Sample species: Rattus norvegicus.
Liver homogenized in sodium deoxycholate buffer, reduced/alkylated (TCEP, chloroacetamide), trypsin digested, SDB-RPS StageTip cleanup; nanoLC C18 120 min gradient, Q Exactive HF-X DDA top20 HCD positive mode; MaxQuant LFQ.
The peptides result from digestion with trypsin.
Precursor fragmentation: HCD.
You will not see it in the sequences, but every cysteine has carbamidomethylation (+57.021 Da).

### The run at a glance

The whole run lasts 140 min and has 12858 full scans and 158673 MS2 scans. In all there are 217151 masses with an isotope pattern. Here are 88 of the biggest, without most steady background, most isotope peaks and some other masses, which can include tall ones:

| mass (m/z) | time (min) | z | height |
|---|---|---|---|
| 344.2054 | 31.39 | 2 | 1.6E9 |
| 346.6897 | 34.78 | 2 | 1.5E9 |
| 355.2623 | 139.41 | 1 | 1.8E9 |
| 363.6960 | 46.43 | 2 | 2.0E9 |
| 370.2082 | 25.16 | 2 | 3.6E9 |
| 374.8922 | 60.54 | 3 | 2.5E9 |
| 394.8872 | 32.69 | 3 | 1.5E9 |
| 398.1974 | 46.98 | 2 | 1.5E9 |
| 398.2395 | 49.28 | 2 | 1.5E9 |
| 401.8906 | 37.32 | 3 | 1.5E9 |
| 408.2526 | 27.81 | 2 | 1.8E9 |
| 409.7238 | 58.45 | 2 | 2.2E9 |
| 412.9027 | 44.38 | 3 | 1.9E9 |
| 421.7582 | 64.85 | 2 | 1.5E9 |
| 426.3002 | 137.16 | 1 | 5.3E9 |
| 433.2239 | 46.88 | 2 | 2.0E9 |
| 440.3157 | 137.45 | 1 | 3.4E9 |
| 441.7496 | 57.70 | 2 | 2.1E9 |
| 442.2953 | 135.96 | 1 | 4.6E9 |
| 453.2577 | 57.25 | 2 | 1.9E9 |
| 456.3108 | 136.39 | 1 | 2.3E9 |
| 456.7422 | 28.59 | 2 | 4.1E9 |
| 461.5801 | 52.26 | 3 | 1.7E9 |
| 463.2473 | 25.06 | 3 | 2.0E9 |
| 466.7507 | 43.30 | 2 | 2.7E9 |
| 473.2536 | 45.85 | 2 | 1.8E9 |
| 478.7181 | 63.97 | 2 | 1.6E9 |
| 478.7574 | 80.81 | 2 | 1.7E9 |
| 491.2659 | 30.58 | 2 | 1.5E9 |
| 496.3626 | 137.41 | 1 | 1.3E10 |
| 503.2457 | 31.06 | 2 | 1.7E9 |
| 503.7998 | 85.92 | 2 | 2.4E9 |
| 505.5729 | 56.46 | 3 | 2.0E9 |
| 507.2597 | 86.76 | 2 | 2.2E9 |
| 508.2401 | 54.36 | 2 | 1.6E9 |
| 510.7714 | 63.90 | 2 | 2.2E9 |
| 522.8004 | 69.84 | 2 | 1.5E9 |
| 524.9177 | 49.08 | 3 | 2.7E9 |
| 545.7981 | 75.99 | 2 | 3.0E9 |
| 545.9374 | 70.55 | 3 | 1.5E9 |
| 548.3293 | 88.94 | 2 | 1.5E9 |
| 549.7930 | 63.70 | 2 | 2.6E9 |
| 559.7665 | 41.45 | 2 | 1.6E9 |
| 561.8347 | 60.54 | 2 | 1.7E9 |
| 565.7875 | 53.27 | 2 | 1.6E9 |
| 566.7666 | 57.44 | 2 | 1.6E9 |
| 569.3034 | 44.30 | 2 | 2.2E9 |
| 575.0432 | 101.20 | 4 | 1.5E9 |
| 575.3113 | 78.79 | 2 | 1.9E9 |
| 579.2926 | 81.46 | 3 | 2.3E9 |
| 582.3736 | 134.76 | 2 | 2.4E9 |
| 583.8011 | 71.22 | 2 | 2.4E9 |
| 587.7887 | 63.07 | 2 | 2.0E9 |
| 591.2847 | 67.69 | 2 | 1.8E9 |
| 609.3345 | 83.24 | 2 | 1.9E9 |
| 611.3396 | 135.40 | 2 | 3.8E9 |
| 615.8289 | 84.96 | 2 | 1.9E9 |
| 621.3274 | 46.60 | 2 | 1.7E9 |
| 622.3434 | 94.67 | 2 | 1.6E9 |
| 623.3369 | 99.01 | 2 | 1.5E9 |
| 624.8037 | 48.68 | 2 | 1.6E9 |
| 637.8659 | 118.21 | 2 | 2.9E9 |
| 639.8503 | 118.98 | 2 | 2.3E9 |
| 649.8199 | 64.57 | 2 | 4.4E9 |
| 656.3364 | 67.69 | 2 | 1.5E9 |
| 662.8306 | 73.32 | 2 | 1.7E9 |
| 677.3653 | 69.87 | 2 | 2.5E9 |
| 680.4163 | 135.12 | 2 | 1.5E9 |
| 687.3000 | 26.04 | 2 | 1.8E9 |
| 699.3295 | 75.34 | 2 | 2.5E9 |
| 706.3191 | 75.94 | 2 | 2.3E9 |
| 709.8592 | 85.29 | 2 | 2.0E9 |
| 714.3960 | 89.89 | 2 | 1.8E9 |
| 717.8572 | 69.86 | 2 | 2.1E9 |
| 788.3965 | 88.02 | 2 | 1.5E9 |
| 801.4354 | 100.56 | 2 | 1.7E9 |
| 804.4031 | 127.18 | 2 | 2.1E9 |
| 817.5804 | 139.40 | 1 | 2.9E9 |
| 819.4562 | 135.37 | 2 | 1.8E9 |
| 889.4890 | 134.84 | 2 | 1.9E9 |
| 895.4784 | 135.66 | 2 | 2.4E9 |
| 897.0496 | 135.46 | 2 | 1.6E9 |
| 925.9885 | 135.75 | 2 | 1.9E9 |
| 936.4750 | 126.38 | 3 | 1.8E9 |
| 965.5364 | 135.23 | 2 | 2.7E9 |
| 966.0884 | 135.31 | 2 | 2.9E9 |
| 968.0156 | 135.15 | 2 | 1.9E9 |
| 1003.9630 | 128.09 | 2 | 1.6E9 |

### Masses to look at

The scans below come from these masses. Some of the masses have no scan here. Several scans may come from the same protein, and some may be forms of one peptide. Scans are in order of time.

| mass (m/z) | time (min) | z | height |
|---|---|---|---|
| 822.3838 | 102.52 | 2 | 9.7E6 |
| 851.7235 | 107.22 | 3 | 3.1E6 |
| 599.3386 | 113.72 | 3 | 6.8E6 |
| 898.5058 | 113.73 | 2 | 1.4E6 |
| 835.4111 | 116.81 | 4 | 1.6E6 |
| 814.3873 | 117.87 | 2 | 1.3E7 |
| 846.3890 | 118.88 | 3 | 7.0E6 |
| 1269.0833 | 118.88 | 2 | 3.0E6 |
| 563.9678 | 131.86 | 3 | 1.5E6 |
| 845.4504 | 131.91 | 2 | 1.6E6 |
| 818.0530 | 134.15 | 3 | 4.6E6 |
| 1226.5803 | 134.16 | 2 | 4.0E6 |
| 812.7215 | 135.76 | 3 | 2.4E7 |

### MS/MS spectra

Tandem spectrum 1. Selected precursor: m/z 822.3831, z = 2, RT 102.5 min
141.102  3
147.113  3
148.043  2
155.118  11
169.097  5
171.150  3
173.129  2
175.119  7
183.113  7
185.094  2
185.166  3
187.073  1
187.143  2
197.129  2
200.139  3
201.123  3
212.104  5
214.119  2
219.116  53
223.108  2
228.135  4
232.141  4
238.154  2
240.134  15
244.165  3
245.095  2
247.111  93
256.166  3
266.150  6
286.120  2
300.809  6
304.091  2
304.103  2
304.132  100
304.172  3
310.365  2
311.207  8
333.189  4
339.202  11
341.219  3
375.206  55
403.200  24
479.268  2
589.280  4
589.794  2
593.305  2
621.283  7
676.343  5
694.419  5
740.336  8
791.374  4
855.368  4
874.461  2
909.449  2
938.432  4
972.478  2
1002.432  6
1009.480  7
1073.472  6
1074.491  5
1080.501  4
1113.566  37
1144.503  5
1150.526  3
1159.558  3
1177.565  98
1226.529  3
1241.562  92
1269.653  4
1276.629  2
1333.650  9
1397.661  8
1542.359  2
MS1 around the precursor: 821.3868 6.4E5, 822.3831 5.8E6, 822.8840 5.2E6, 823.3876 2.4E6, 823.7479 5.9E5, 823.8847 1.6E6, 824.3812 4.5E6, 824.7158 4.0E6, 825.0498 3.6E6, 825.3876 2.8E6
Peak identities: 175.119 [y1], 232.141 [y2], 333.189 [y3], 740.336 [y6], 855.368 [y7], 1002.432 [y8], 1073.472 [y9], 1144.503 [y10], 1241.562 [y11], 621.283 [y11++], 1397.661 [y13], 247.111 [b2], 304.132 [b3], 403.200 [b4], 183.113 [b2-CH4SO], 240.134 [b3-CH4SO], 286.120 [b3-H2O], 339.202 [b4-CH4SO], 219.116 [a2], 375.206 [a4], 141.102 [int(PA-CO)], 169.097 [int(PA)], 197.129 [int(VP)], 256.166 [int(VGV)]
Best match: M(ox)VGVPAAFDMM(diox)LTGR, 50%; or M(ox)VGVPAAFDM(diox)MLTGR, 40%
The peaks do not settle the modification site.
Source protein: Trifunctional enzyme subunit alpha, mitochondrial (Hadha, Q64428)

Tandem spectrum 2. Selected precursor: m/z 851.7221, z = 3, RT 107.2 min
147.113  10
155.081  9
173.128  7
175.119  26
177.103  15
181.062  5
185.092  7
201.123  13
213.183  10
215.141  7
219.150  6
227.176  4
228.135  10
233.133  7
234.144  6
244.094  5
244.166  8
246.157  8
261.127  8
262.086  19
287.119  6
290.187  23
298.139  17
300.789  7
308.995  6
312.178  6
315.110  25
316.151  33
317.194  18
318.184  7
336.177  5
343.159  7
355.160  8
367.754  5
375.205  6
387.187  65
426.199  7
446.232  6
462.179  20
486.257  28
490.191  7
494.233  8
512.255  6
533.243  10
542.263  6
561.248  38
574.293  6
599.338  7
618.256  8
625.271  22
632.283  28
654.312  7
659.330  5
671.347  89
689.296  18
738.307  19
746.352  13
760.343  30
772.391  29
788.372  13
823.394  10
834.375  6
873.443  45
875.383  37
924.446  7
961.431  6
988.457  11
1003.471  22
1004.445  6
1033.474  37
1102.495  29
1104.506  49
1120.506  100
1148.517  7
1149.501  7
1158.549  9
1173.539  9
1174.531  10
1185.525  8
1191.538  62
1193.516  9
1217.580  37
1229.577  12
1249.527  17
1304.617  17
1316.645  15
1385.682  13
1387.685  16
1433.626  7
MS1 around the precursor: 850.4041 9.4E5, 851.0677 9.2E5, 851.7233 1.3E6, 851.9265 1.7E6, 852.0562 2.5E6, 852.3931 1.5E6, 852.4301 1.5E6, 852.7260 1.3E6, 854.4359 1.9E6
Peak identities: 175.119 [y1], 246.157 [y2], 317.194 [y3], 446.232 [y4], 574.293 [y5], 671.347 [y6], 336.177 [y6++], 772.391 [y7], 873.443 [y8], 1033.474 [y9], 1120.506 [y10], 1191.538 [y11], 1304.617 [y12], 961.431 [y18++], 155.081 [b2], 315.110 [b3], 462.179 [b4], 561.248 [b5], 632.283 [b6], 689.296 [b7], 760.343 [b8], 875.383 [b9], 988.457 [b10], 1102.495 [b11], 1249.527 [b12], 654.312 [y6-NH3], 1173.539 [y11-H2O], 1174.531 [y11-NH3], 1433.626 [y13-H2O], 287.119 [a3], 228.135 [int(IN)], 233.133 [int(M(ox)L-CO)], 244.094 [int(GAD)], 261.127 [int(M(ox)L)], 262.086 [int(NM(ox))], 343.159 [int(DIN)], 355.160 [int(PQE)], 375.205 [int(FVAG)], 426.199 [int(PQEA)]
Best match: PGCFVAGADINM(ox)LASCTTPQEAAR, 99%
Source protein: Trifunctional enzyme subunit alpha, mitochondrial (Hadha, Q64428)

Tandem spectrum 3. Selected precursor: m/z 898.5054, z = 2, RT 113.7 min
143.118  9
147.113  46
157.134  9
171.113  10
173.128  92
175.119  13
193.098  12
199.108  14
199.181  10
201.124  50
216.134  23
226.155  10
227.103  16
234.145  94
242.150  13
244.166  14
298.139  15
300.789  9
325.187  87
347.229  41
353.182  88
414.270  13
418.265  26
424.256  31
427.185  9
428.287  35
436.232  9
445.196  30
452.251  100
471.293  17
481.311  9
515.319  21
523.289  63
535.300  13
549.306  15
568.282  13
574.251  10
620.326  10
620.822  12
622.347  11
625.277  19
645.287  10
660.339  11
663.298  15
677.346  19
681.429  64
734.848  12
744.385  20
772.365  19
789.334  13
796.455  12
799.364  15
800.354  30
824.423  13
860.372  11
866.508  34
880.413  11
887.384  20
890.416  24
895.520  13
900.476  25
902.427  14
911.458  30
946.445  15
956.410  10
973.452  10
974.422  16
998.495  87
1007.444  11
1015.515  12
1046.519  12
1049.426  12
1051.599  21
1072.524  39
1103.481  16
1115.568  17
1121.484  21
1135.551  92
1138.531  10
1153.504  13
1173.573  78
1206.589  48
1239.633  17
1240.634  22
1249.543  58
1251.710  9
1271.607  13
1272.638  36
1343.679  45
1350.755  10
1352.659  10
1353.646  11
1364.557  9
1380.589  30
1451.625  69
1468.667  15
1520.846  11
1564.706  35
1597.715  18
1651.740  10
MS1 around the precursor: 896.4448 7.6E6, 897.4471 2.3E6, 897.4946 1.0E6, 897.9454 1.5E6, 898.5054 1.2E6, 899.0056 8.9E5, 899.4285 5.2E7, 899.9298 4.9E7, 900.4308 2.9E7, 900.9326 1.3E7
Peak identities: 147.113 [y1], 414.270 [y4], 471.293 [y5], 681.429 [y7], 796.455 [y8], 895.520 [y9], 1251.710 [y12], 1350.755 [y13], 1520.846 [y15], 660.339 [b6], 1115.568 [b10], 481.311 [b5-CH4SO], 866.508 [precursor-CH4SO++]
Best match: KM(ox)GLVDQLVDPLGPGIK, 90%
Source protein: Trifunctional enzyme subunit alpha, mitochondrial (Hadha, Q64428)
Likely also present: SIEDFAHSSFQMALSK (2+, m/z 899.43): 201.124 [b2], 234.145 [y2], 347.229 [y3], 418.265 [y4], 445.196 [b4], 549.306 [y5], 663.298 [b6], 800.354 [b7], 887.384 [b8], 974.422 [b9], 998.495 [y9], 1121.484 [b10], 1135.551 [y10], 1206.589 [y11], 1249.543 [b11], 1380.589 [b12], 1451.625 [b13], 1564.706 [b14], 1651.740 [b15]

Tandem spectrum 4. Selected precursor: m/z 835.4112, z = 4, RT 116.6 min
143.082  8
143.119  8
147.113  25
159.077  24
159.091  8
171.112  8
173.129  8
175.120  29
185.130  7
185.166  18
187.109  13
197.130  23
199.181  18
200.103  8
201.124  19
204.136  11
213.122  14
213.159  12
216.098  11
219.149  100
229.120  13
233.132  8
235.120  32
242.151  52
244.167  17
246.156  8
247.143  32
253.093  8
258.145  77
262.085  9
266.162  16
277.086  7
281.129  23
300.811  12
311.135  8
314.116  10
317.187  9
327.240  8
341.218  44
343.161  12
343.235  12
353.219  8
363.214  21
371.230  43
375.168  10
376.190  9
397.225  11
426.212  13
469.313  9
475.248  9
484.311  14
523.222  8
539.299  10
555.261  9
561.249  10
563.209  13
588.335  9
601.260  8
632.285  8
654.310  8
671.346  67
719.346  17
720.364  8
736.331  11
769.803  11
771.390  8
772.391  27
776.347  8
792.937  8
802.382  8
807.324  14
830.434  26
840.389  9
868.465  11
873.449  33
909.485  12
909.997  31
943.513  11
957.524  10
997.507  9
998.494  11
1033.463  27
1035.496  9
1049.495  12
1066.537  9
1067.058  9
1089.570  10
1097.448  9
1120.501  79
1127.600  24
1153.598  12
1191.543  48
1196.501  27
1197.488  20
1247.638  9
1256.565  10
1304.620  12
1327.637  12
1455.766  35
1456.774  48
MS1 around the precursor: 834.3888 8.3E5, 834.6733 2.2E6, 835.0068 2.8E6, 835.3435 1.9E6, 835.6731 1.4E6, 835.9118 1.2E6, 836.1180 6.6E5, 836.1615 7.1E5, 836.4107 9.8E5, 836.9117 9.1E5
Against scan 2, this peptide measures about 785.47 Da heavier. Recurring here: scan 2's y3, y6, y7, y8, y9, y10, y11 and y12. Shifted by that mass: that scan's b4 to 1247.638 (b12 here).
Peak identities: 175.120 [y1], 246.156 [y2], 317.187 [y3], 671.346 [y6], 772.391 [y7], 873.449 [y8], 1033.463 [y9], 1120.501 [y10], 1191.543 [y11], 1304.620 [y12], 159.077 [b2], 258.145 [b3], 371.230 [b4], 484.311 [b5], 1247.638 [b12], 1153.598 [b23++], 654.310 [y6-NH3], 353.219 [b4-H2O], 1456.774 [b15-H2O], 343.235 [a4], 200.103 [int(AGA)], 343.161 [int(DIN)], 375.168 [int(INM(ox))], 561.249 [int(PGCFV)], 632.285 [int(PGCFVA)]
Best match: SAVLISSKPGCFVAGADINM(ox)LASCTTPQEAAR, 90%
Source protein: Trifunctional enzyme subunit alpha, mitochondrial (Hadha, Q64428)

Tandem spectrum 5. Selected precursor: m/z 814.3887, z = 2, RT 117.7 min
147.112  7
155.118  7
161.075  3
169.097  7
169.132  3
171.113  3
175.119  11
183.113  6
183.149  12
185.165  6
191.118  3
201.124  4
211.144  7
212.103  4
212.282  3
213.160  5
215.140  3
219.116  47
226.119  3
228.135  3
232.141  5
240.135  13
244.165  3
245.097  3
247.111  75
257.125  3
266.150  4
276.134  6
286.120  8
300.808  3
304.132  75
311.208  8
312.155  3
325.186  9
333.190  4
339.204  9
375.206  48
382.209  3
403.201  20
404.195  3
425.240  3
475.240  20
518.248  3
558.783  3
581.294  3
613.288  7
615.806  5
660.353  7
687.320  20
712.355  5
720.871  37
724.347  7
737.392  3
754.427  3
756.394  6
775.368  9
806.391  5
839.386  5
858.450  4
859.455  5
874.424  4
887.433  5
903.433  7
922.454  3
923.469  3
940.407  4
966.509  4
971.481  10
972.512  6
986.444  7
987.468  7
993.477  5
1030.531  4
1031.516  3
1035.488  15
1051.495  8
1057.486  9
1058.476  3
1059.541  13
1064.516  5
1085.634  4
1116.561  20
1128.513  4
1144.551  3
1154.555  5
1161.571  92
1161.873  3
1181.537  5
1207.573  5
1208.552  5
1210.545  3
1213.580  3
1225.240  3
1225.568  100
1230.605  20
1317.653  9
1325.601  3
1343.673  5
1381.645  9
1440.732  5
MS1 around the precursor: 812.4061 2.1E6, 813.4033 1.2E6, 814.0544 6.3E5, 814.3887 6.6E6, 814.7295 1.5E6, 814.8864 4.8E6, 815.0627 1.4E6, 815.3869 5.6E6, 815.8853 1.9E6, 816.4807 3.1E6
Peak identities: 175.119 [y1], 232.141 [y2], 333.190 [y3], 724.347 [y6], 986.444 [y8], 1057.486 [y9], 1128.513 [y10], 1225.568 [y11], 613.288 [y11++], 1381.645 [y13], 247.111 [b2], 304.132 [b3], 403.201 [b4], 660.353 [y6-CH4SO], 993.477 [y9-CH4SO], 1064.516 [y10-CH4SO], 1161.571 [y11-CH4SO], 1207.573 [y11-H2O], 1208.552 [y11-NH3], 581.294 [y11-CH4SO++], 1317.653 [y13-CH4SO], 183.113 [b2-CH4SO], 240.135 [b3-CH4SO], 286.120 [b3-H2O], 339.204 [b4-CH4SO], 219.116 [a2], 276.134 [a3], 375.206 [a4], 325.186 [int(GVPA)]
Best match: M(ox)VGVPAAFDMM(ox)LTGR, 50%; or M(ox)VGVPAAFDM(ox)MLTGR, 45%
The peaks do not settle the modification site.
Source protein: Trifunctional enzyme subunit alpha, mitochondrial (Hadha, Q64428)

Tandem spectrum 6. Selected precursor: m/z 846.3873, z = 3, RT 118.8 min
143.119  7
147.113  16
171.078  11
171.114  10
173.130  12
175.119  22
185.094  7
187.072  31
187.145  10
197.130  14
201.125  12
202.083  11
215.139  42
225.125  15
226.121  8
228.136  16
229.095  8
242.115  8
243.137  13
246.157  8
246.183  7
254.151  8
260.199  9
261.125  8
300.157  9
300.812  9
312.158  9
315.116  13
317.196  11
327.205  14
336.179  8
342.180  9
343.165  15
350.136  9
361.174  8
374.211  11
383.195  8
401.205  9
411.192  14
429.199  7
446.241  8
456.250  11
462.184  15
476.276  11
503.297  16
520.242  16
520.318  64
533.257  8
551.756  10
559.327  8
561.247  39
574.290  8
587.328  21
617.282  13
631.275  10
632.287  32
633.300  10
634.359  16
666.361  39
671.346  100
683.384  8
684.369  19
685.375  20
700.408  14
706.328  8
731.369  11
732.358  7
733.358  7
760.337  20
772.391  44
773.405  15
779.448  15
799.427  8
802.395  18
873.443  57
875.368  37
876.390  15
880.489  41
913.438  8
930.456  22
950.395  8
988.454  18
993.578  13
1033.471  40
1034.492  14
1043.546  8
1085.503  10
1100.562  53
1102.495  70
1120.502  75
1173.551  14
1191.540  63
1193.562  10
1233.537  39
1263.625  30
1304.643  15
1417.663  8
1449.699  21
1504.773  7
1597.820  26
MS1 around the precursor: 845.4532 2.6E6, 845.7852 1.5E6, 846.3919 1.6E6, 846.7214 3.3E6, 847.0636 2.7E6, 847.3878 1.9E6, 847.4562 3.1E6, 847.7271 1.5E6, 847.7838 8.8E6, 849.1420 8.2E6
Relative to scan 2, this peptide measures about 16.00 Da lighter. Recurring here: that scan's y6, y6++, y7, y8, y9, y10, y11 and y12. Moved by the same mass: that scan's b12 to 1233.537.
Peak identities: 175.119 [y1], 246.157 [y2], 317.196 [y3], 446.241 [y4], 574.290 [y5], 671.346 [y6], 336.179 [y6++], 772.391 [y7], 873.443 [y8], 1033.471 [y9], 1120.502 [y10], 1191.540 [y11], 1304.643 [y12], 315.116 [b3], 462.184 [b4], 561.247 [b5], 632.287 [b6], 760.337 [b8], 875.368 [b9], 988.454 [b10], 1102.495 [b11], 1233.537 [b12], 1417.663 [b14], 551.756 [y10-H2O++], 1173.551 [y11-H2O], 533.257 [a5], 143.119 [int(VA-CO)], 171.114 [int(VA)], 187.072 [int(AD)], 226.121 [int(PQ)], 228.136 [int(IN)], 300.157 [int(ADI)]
Best match: PGCFVAGADINMLASCTTPQEAAR, 99%
Source protein: Trifunctional enzyme subunit alpha, mitochondrial (Hadha, Q64428)

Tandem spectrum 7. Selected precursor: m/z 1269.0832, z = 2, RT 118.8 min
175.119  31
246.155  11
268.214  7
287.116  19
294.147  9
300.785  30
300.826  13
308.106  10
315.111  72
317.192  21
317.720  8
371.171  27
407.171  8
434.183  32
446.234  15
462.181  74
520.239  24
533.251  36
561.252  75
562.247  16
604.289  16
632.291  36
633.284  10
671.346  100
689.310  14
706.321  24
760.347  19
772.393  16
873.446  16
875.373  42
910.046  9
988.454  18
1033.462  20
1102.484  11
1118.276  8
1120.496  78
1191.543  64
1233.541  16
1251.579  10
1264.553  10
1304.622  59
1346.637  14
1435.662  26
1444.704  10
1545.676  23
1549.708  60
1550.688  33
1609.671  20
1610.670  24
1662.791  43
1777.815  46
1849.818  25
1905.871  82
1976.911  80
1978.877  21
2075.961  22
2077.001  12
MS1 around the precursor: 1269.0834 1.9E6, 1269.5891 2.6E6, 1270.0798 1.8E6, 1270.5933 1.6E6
Same neutral mass as scan 6, in a different charge state and at about the same time. Recurring here: scan 6's y4, y6, y7, y8, y9, y10, y11 and y12.
Peak identities: 175.119 [y1], 246.155 [y2], 317.192 [y3], 446.234 [y4], 671.346 [y6], 772.393 [y7], 873.446 [y8], 1033.462 [y9], 1120.496 [y10], 1191.543 [y11], 1304.622 [y12], 1435.662 [y13], 1549.708 [y14], 1662.791 [y15], 1777.815 [y16], 1905.871 [y18], 1976.911 [y19], 2075.961 [y20], 315.111 [b3], 462.181 [b4], 561.252 [b5], 632.291 [b6], 689.310 [b7], 760.347 [b8], 875.373 [b9], 988.454 [b10], 1102.484 [b11], 1233.541 [b12], 1346.637 [b13], 1849.818 [b18-NH3], 287.116 [a3], 434.183 [a4], 533.251 [a5], 604.289 [a6], 308.106 [int(CF)], 407.171 [int(CFV)]
Best match: PGCFVAGADINMLASCTTPQEAAR, 99%
Source protein: Trifunctional enzyme subunit alpha, mitochondrial (Hadha, Q64428)

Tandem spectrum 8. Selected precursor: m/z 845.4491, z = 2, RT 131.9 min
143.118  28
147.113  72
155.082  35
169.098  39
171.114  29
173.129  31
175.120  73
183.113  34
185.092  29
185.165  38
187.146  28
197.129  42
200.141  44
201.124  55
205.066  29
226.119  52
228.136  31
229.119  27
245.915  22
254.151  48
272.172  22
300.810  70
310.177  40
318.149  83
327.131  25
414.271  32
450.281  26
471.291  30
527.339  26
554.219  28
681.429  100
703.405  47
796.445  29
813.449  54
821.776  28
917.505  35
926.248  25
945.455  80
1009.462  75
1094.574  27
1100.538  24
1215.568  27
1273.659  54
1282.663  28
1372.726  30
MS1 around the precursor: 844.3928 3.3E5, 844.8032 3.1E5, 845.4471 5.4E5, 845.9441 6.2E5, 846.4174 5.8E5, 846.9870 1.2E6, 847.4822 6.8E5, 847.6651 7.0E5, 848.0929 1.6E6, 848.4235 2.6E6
Against scan 3, this peptide measures about 106.11 Da lighter. Recurring here: scan 3's y1, y4, y5, y7 and y8. Moved by the same mass: scan 3's b6 to 554.219 (b5 here), b10 to 1009.462 (b9 here).
Peak identities: 147.113 [y1], 414.271 [y4], 471.291 [y5], 681.429 [y7], 796.445 [y8], 1273.659 [y12], 1372.726 [y13], 205.066 [b2], 318.149 [b3], 554.219 [b5], 1009.462 [b9], 254.151 [b3-CH4SO], 813.449 [precursor-CH4SO++]
Best match: M(ox)GLVDQLVDPLGPGIK + a sodium ion in place of a proton (+21.982 Da) (site open), 90%
Source protein: Trifunctional enzyme subunit alpha, mitochondrial (Hadha, Q64428)

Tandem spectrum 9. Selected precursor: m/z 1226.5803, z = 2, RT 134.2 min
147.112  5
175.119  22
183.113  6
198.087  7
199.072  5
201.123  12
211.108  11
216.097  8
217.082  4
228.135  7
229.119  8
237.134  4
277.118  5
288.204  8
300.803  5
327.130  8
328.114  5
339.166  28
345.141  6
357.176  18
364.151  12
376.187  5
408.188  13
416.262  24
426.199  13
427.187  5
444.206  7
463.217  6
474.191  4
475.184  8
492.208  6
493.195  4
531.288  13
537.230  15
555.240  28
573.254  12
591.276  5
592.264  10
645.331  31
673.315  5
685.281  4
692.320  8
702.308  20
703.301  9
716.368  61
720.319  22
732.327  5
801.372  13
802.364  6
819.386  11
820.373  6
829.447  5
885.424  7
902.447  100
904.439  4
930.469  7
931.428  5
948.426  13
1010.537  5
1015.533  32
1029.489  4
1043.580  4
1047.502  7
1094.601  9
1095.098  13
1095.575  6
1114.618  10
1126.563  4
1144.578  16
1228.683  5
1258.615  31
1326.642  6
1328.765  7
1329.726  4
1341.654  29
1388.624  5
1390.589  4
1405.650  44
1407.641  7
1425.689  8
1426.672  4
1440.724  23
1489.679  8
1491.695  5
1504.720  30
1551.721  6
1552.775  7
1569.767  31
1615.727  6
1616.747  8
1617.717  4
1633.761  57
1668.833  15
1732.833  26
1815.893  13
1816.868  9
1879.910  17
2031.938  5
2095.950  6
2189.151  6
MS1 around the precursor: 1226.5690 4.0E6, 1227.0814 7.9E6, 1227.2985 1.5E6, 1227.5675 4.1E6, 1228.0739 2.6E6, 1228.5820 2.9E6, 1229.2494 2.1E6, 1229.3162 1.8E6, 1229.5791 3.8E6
Peak identities: 175.119 [y1], 288.204 [y2], 416.262 [y3], 531.288 [y4], 645.331 [y5], 716.368 [y6], 902.447 [y7], 1015.533 [y8], 1144.578 [y9], 1258.615 [y10], 1405.650 [y11], 1504.720 [y12], 1633.761 [y13], 1732.833 [y14], 1879.910 [y15], 2095.950 [y17], 229.119 [b2], 357.176 [b3], 444.206 [b4], 573.254 [b5], 720.319 [b6], 819.386 [b7], 948.426 [b8], 1047.502 [b9], 885.424 [y7-NH3], 1126.563 [y9-H2O], 1341.654 [y11-CH4SO], 1388.624 [y11-NH3], 1440.724 [y12-CH4SO], 1569.767 [y13-CH4SO], 1616.747 [y13-NH3], 1668.833 [y14-CH4SO], 1815.893 [y15-CH4SO], 211.108 [b2-H2O], 339.166 [b3-H2O], 426.199 [b4-H2O], 427.187 [b4-NH3], 555.240 [b5-H2O], 702.308 [b6-H2O], 703.301 [b6-NH3], 801.372 [b7-H2O], 802.364 [b7-NH3], 1029.489 [b9-H2O], 201.123 [a2], 692.320 [a6], 198.087 [int(QS-H2O)], 199.072 [int(SE-H2O)], 216.097 [int(QS)], 217.082 [int(SE)], 228.135 [int(VQ)], 277.118 [int(EF)], 327.130 [int(QSE-H2O)], 345.141 [int(QSE)], 364.151 [int(SEF)], 376.187 [int(EFV)], 463.217 [int(SEFV)], 492.208 [int(QSEF)]
Best match: EVQSEFVEVM(ox)NEIWANDQIR, 99%
Source protein: Trifunctional enzyme subunit alpha, mitochondrial (Hadha, Q64428)

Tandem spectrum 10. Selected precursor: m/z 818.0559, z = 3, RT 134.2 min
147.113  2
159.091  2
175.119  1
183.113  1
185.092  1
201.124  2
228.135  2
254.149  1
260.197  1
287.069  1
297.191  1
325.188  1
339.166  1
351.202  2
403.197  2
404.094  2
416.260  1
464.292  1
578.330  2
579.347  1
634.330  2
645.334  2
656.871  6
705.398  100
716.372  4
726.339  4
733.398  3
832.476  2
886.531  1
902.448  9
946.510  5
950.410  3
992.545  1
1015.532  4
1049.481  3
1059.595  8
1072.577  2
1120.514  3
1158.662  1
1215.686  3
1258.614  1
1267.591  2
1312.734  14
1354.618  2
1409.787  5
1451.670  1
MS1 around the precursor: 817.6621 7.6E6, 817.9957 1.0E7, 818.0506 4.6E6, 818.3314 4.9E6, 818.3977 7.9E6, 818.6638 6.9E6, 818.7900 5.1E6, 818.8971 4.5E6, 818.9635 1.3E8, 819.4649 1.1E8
The same neutral mass as scan 9, in a different charge state and at about the same time. Shared peaks include scan 9's y1, y3, y5, y6, y7, y8 and y10.
Peak identities: 175.119 [y1], 416.260 [y3], 645.334 [y5], 716.372 [y6], 902.448 [y7], 1015.532 [y8], 1258.614 [y10], 339.166 [b3-H2O], 201.124 [a2], 159.091 [immonium W]
Best match: EVQSEFVEVM(ox)NEIWANDQIR, 90%
Source protein: Trifunctional enzyme subunit alpha, mitochondrial (Hadha, Q64428)
Likely also present: AGVPPGVINVVFGTGPR (2+, m/z 818.97): 228.135 [b3], 325.188 [b4], 578.330 [b7], 634.330 [y6], 733.398 [y7], 946.510 [y9], 1059.595 [y10], 1158.662 [y11], 1215.686 [y12], 1312.734 [y13], 1409.787 [y14]

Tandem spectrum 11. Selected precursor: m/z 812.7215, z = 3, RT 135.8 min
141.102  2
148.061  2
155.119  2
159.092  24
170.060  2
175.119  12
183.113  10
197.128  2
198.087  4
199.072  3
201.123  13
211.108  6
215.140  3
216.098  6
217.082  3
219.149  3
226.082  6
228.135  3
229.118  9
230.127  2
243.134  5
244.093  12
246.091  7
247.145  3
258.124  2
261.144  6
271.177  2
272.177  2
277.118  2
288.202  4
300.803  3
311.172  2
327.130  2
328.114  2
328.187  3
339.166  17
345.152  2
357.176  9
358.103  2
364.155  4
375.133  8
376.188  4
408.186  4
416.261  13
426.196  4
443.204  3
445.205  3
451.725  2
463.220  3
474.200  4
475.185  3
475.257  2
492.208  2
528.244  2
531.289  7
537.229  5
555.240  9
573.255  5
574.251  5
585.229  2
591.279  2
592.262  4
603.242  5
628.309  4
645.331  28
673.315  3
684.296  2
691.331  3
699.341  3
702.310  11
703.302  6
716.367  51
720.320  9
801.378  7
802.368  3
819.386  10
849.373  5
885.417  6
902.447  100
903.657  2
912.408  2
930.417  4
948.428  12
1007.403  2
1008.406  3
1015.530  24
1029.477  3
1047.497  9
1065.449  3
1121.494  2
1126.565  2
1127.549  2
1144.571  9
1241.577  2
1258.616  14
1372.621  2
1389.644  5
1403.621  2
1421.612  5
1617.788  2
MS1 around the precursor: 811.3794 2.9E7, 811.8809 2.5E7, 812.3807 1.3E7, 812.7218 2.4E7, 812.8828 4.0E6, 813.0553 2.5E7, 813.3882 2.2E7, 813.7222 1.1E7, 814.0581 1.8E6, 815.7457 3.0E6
Against scan 10, the neutral mass is about 16.00 Da lighter. The peaks in common include that scan's y1, y3, y5, y6, y7, y8 and y10.
Peak identities: 175.119 [y1], 288.202 [y2], 416.261 [y3], 531.289 [y4], 645.331 [y5], 716.367 [y6], 902.447 [y7], 451.725 [y7++], 1015.530 [y8], 1144.571 [y9], 1258.616 [y10], 1389.644 [y11], 229.118 [b2], 357.176 [b3], 573.255 [b5], 720.320 [b6], 819.386 [b7], 948.428 [b8], 1047.497 [b9], 1421.612 [b12], 271.177 [y2-NH3], 628.309 [y5-NH3], 699.341 [y6-NH3], 885.417 [y7-NH3], 1126.565 [y9-H2O], 1127.549 [y9-NH3], 1372.621 [y11-NH3], 211.108 [b2-H2O], 339.166 [b3-H2O], 426.196 [b4-H2O], 555.240 [b5-H2O], 702.310 [b6-H2O], 801.378 [b7-H2O], 802.368 [b7-NH3], 930.417 [b8-H2O], 1029.477 [b9-H2O], 1403.621 [b12-H2O], 201.123 [a2], 198.087 [int(QS-H2O)], 199.072 [int(SE-H2O)], 215.140 [int(EI-CO)], 216.098 [int(QS)], 217.082 [int(SE)], 219.149 [int(FV-CO)], 226.082 [int(NE-H2O)], 228.135 [int(VQ)], 230.127 [int(WA-CO)], 243.134 [int(EI)], 244.093 [int(NE)], 246.091 [int(MN)], 247.145 [int(FV)], 258.124 [int(WA)], 277.118 [int(EF)], 328.187 [int(VEV)], 375.133 [int(MNE)], 376.188 [int(EFV)], 463.220 [int(SEFV)], 474.200 [int(EVMN)], 475.257 [int(FVEV)], 492.208 [int(QSEF)], 159.092 [immonium W]
Best match: EVQSEFVEVMNEIWANDQIR, 99%
Source protein: Trifunctional enzyme subunit alpha, mitochondrial (Hadha, Q64428)

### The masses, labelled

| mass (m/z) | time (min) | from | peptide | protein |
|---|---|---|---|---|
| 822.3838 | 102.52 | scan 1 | M(ox)VGVPAAFDMM(diox)LTGR (site uncertain) | Hadha |
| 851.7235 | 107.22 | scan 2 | PGCFVAGADINM(ox)LASCTTPQEAAR | Hadha |
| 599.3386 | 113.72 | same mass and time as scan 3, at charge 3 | KM(ox)GLVDQLVDPLGPGIK | Hadha |
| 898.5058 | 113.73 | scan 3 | KM(ox)GLVDQLVDPLGPGIK | Hadha |
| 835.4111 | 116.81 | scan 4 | SAVLISSKPGCFVAGADINM(ox)LASCTTPQEAAR | Hadha |
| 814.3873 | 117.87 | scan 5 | M(ox)VGVPAAFDMM(ox)LTGR (site uncertain) | Hadha |
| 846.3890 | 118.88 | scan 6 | PGCFVAGADINMLASCTTPQEAAR | Hadha |
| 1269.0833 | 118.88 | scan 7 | PGCFVAGADINMLASCTTPQEAAR | Hadha |
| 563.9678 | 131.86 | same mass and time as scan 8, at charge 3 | M(ox)GLVDQLVDPLGPGIK with a sodium ion in place of a proton (+21.982 Da); the site is not settled | Hadha |
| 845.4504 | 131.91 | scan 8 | M(ox)GLVDQLVDPLGPGIK + a sodium ion in place of a proton (+21.982 Da) (site open) | Hadha |
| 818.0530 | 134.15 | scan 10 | EVQSEFVEVM(ox)NEIWANDQIR | Hadha |
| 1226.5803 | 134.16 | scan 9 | EVQSEFVEVM(ox)NEIWANDQIR | Hadha |
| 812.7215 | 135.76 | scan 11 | EVQSEFVEVMNEIWANDQIR | Hadha |

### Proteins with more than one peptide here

- Scans 1, 2, 3, 4, 5, 6, 7, 8, 9, 10 and 11: 6 peptides of Trifunctional enzyme subunit alpha, mitochondrial (Hadha, Q64428). These scans cover residues 67-118, 191-205 and 214-230 of its 763 residues.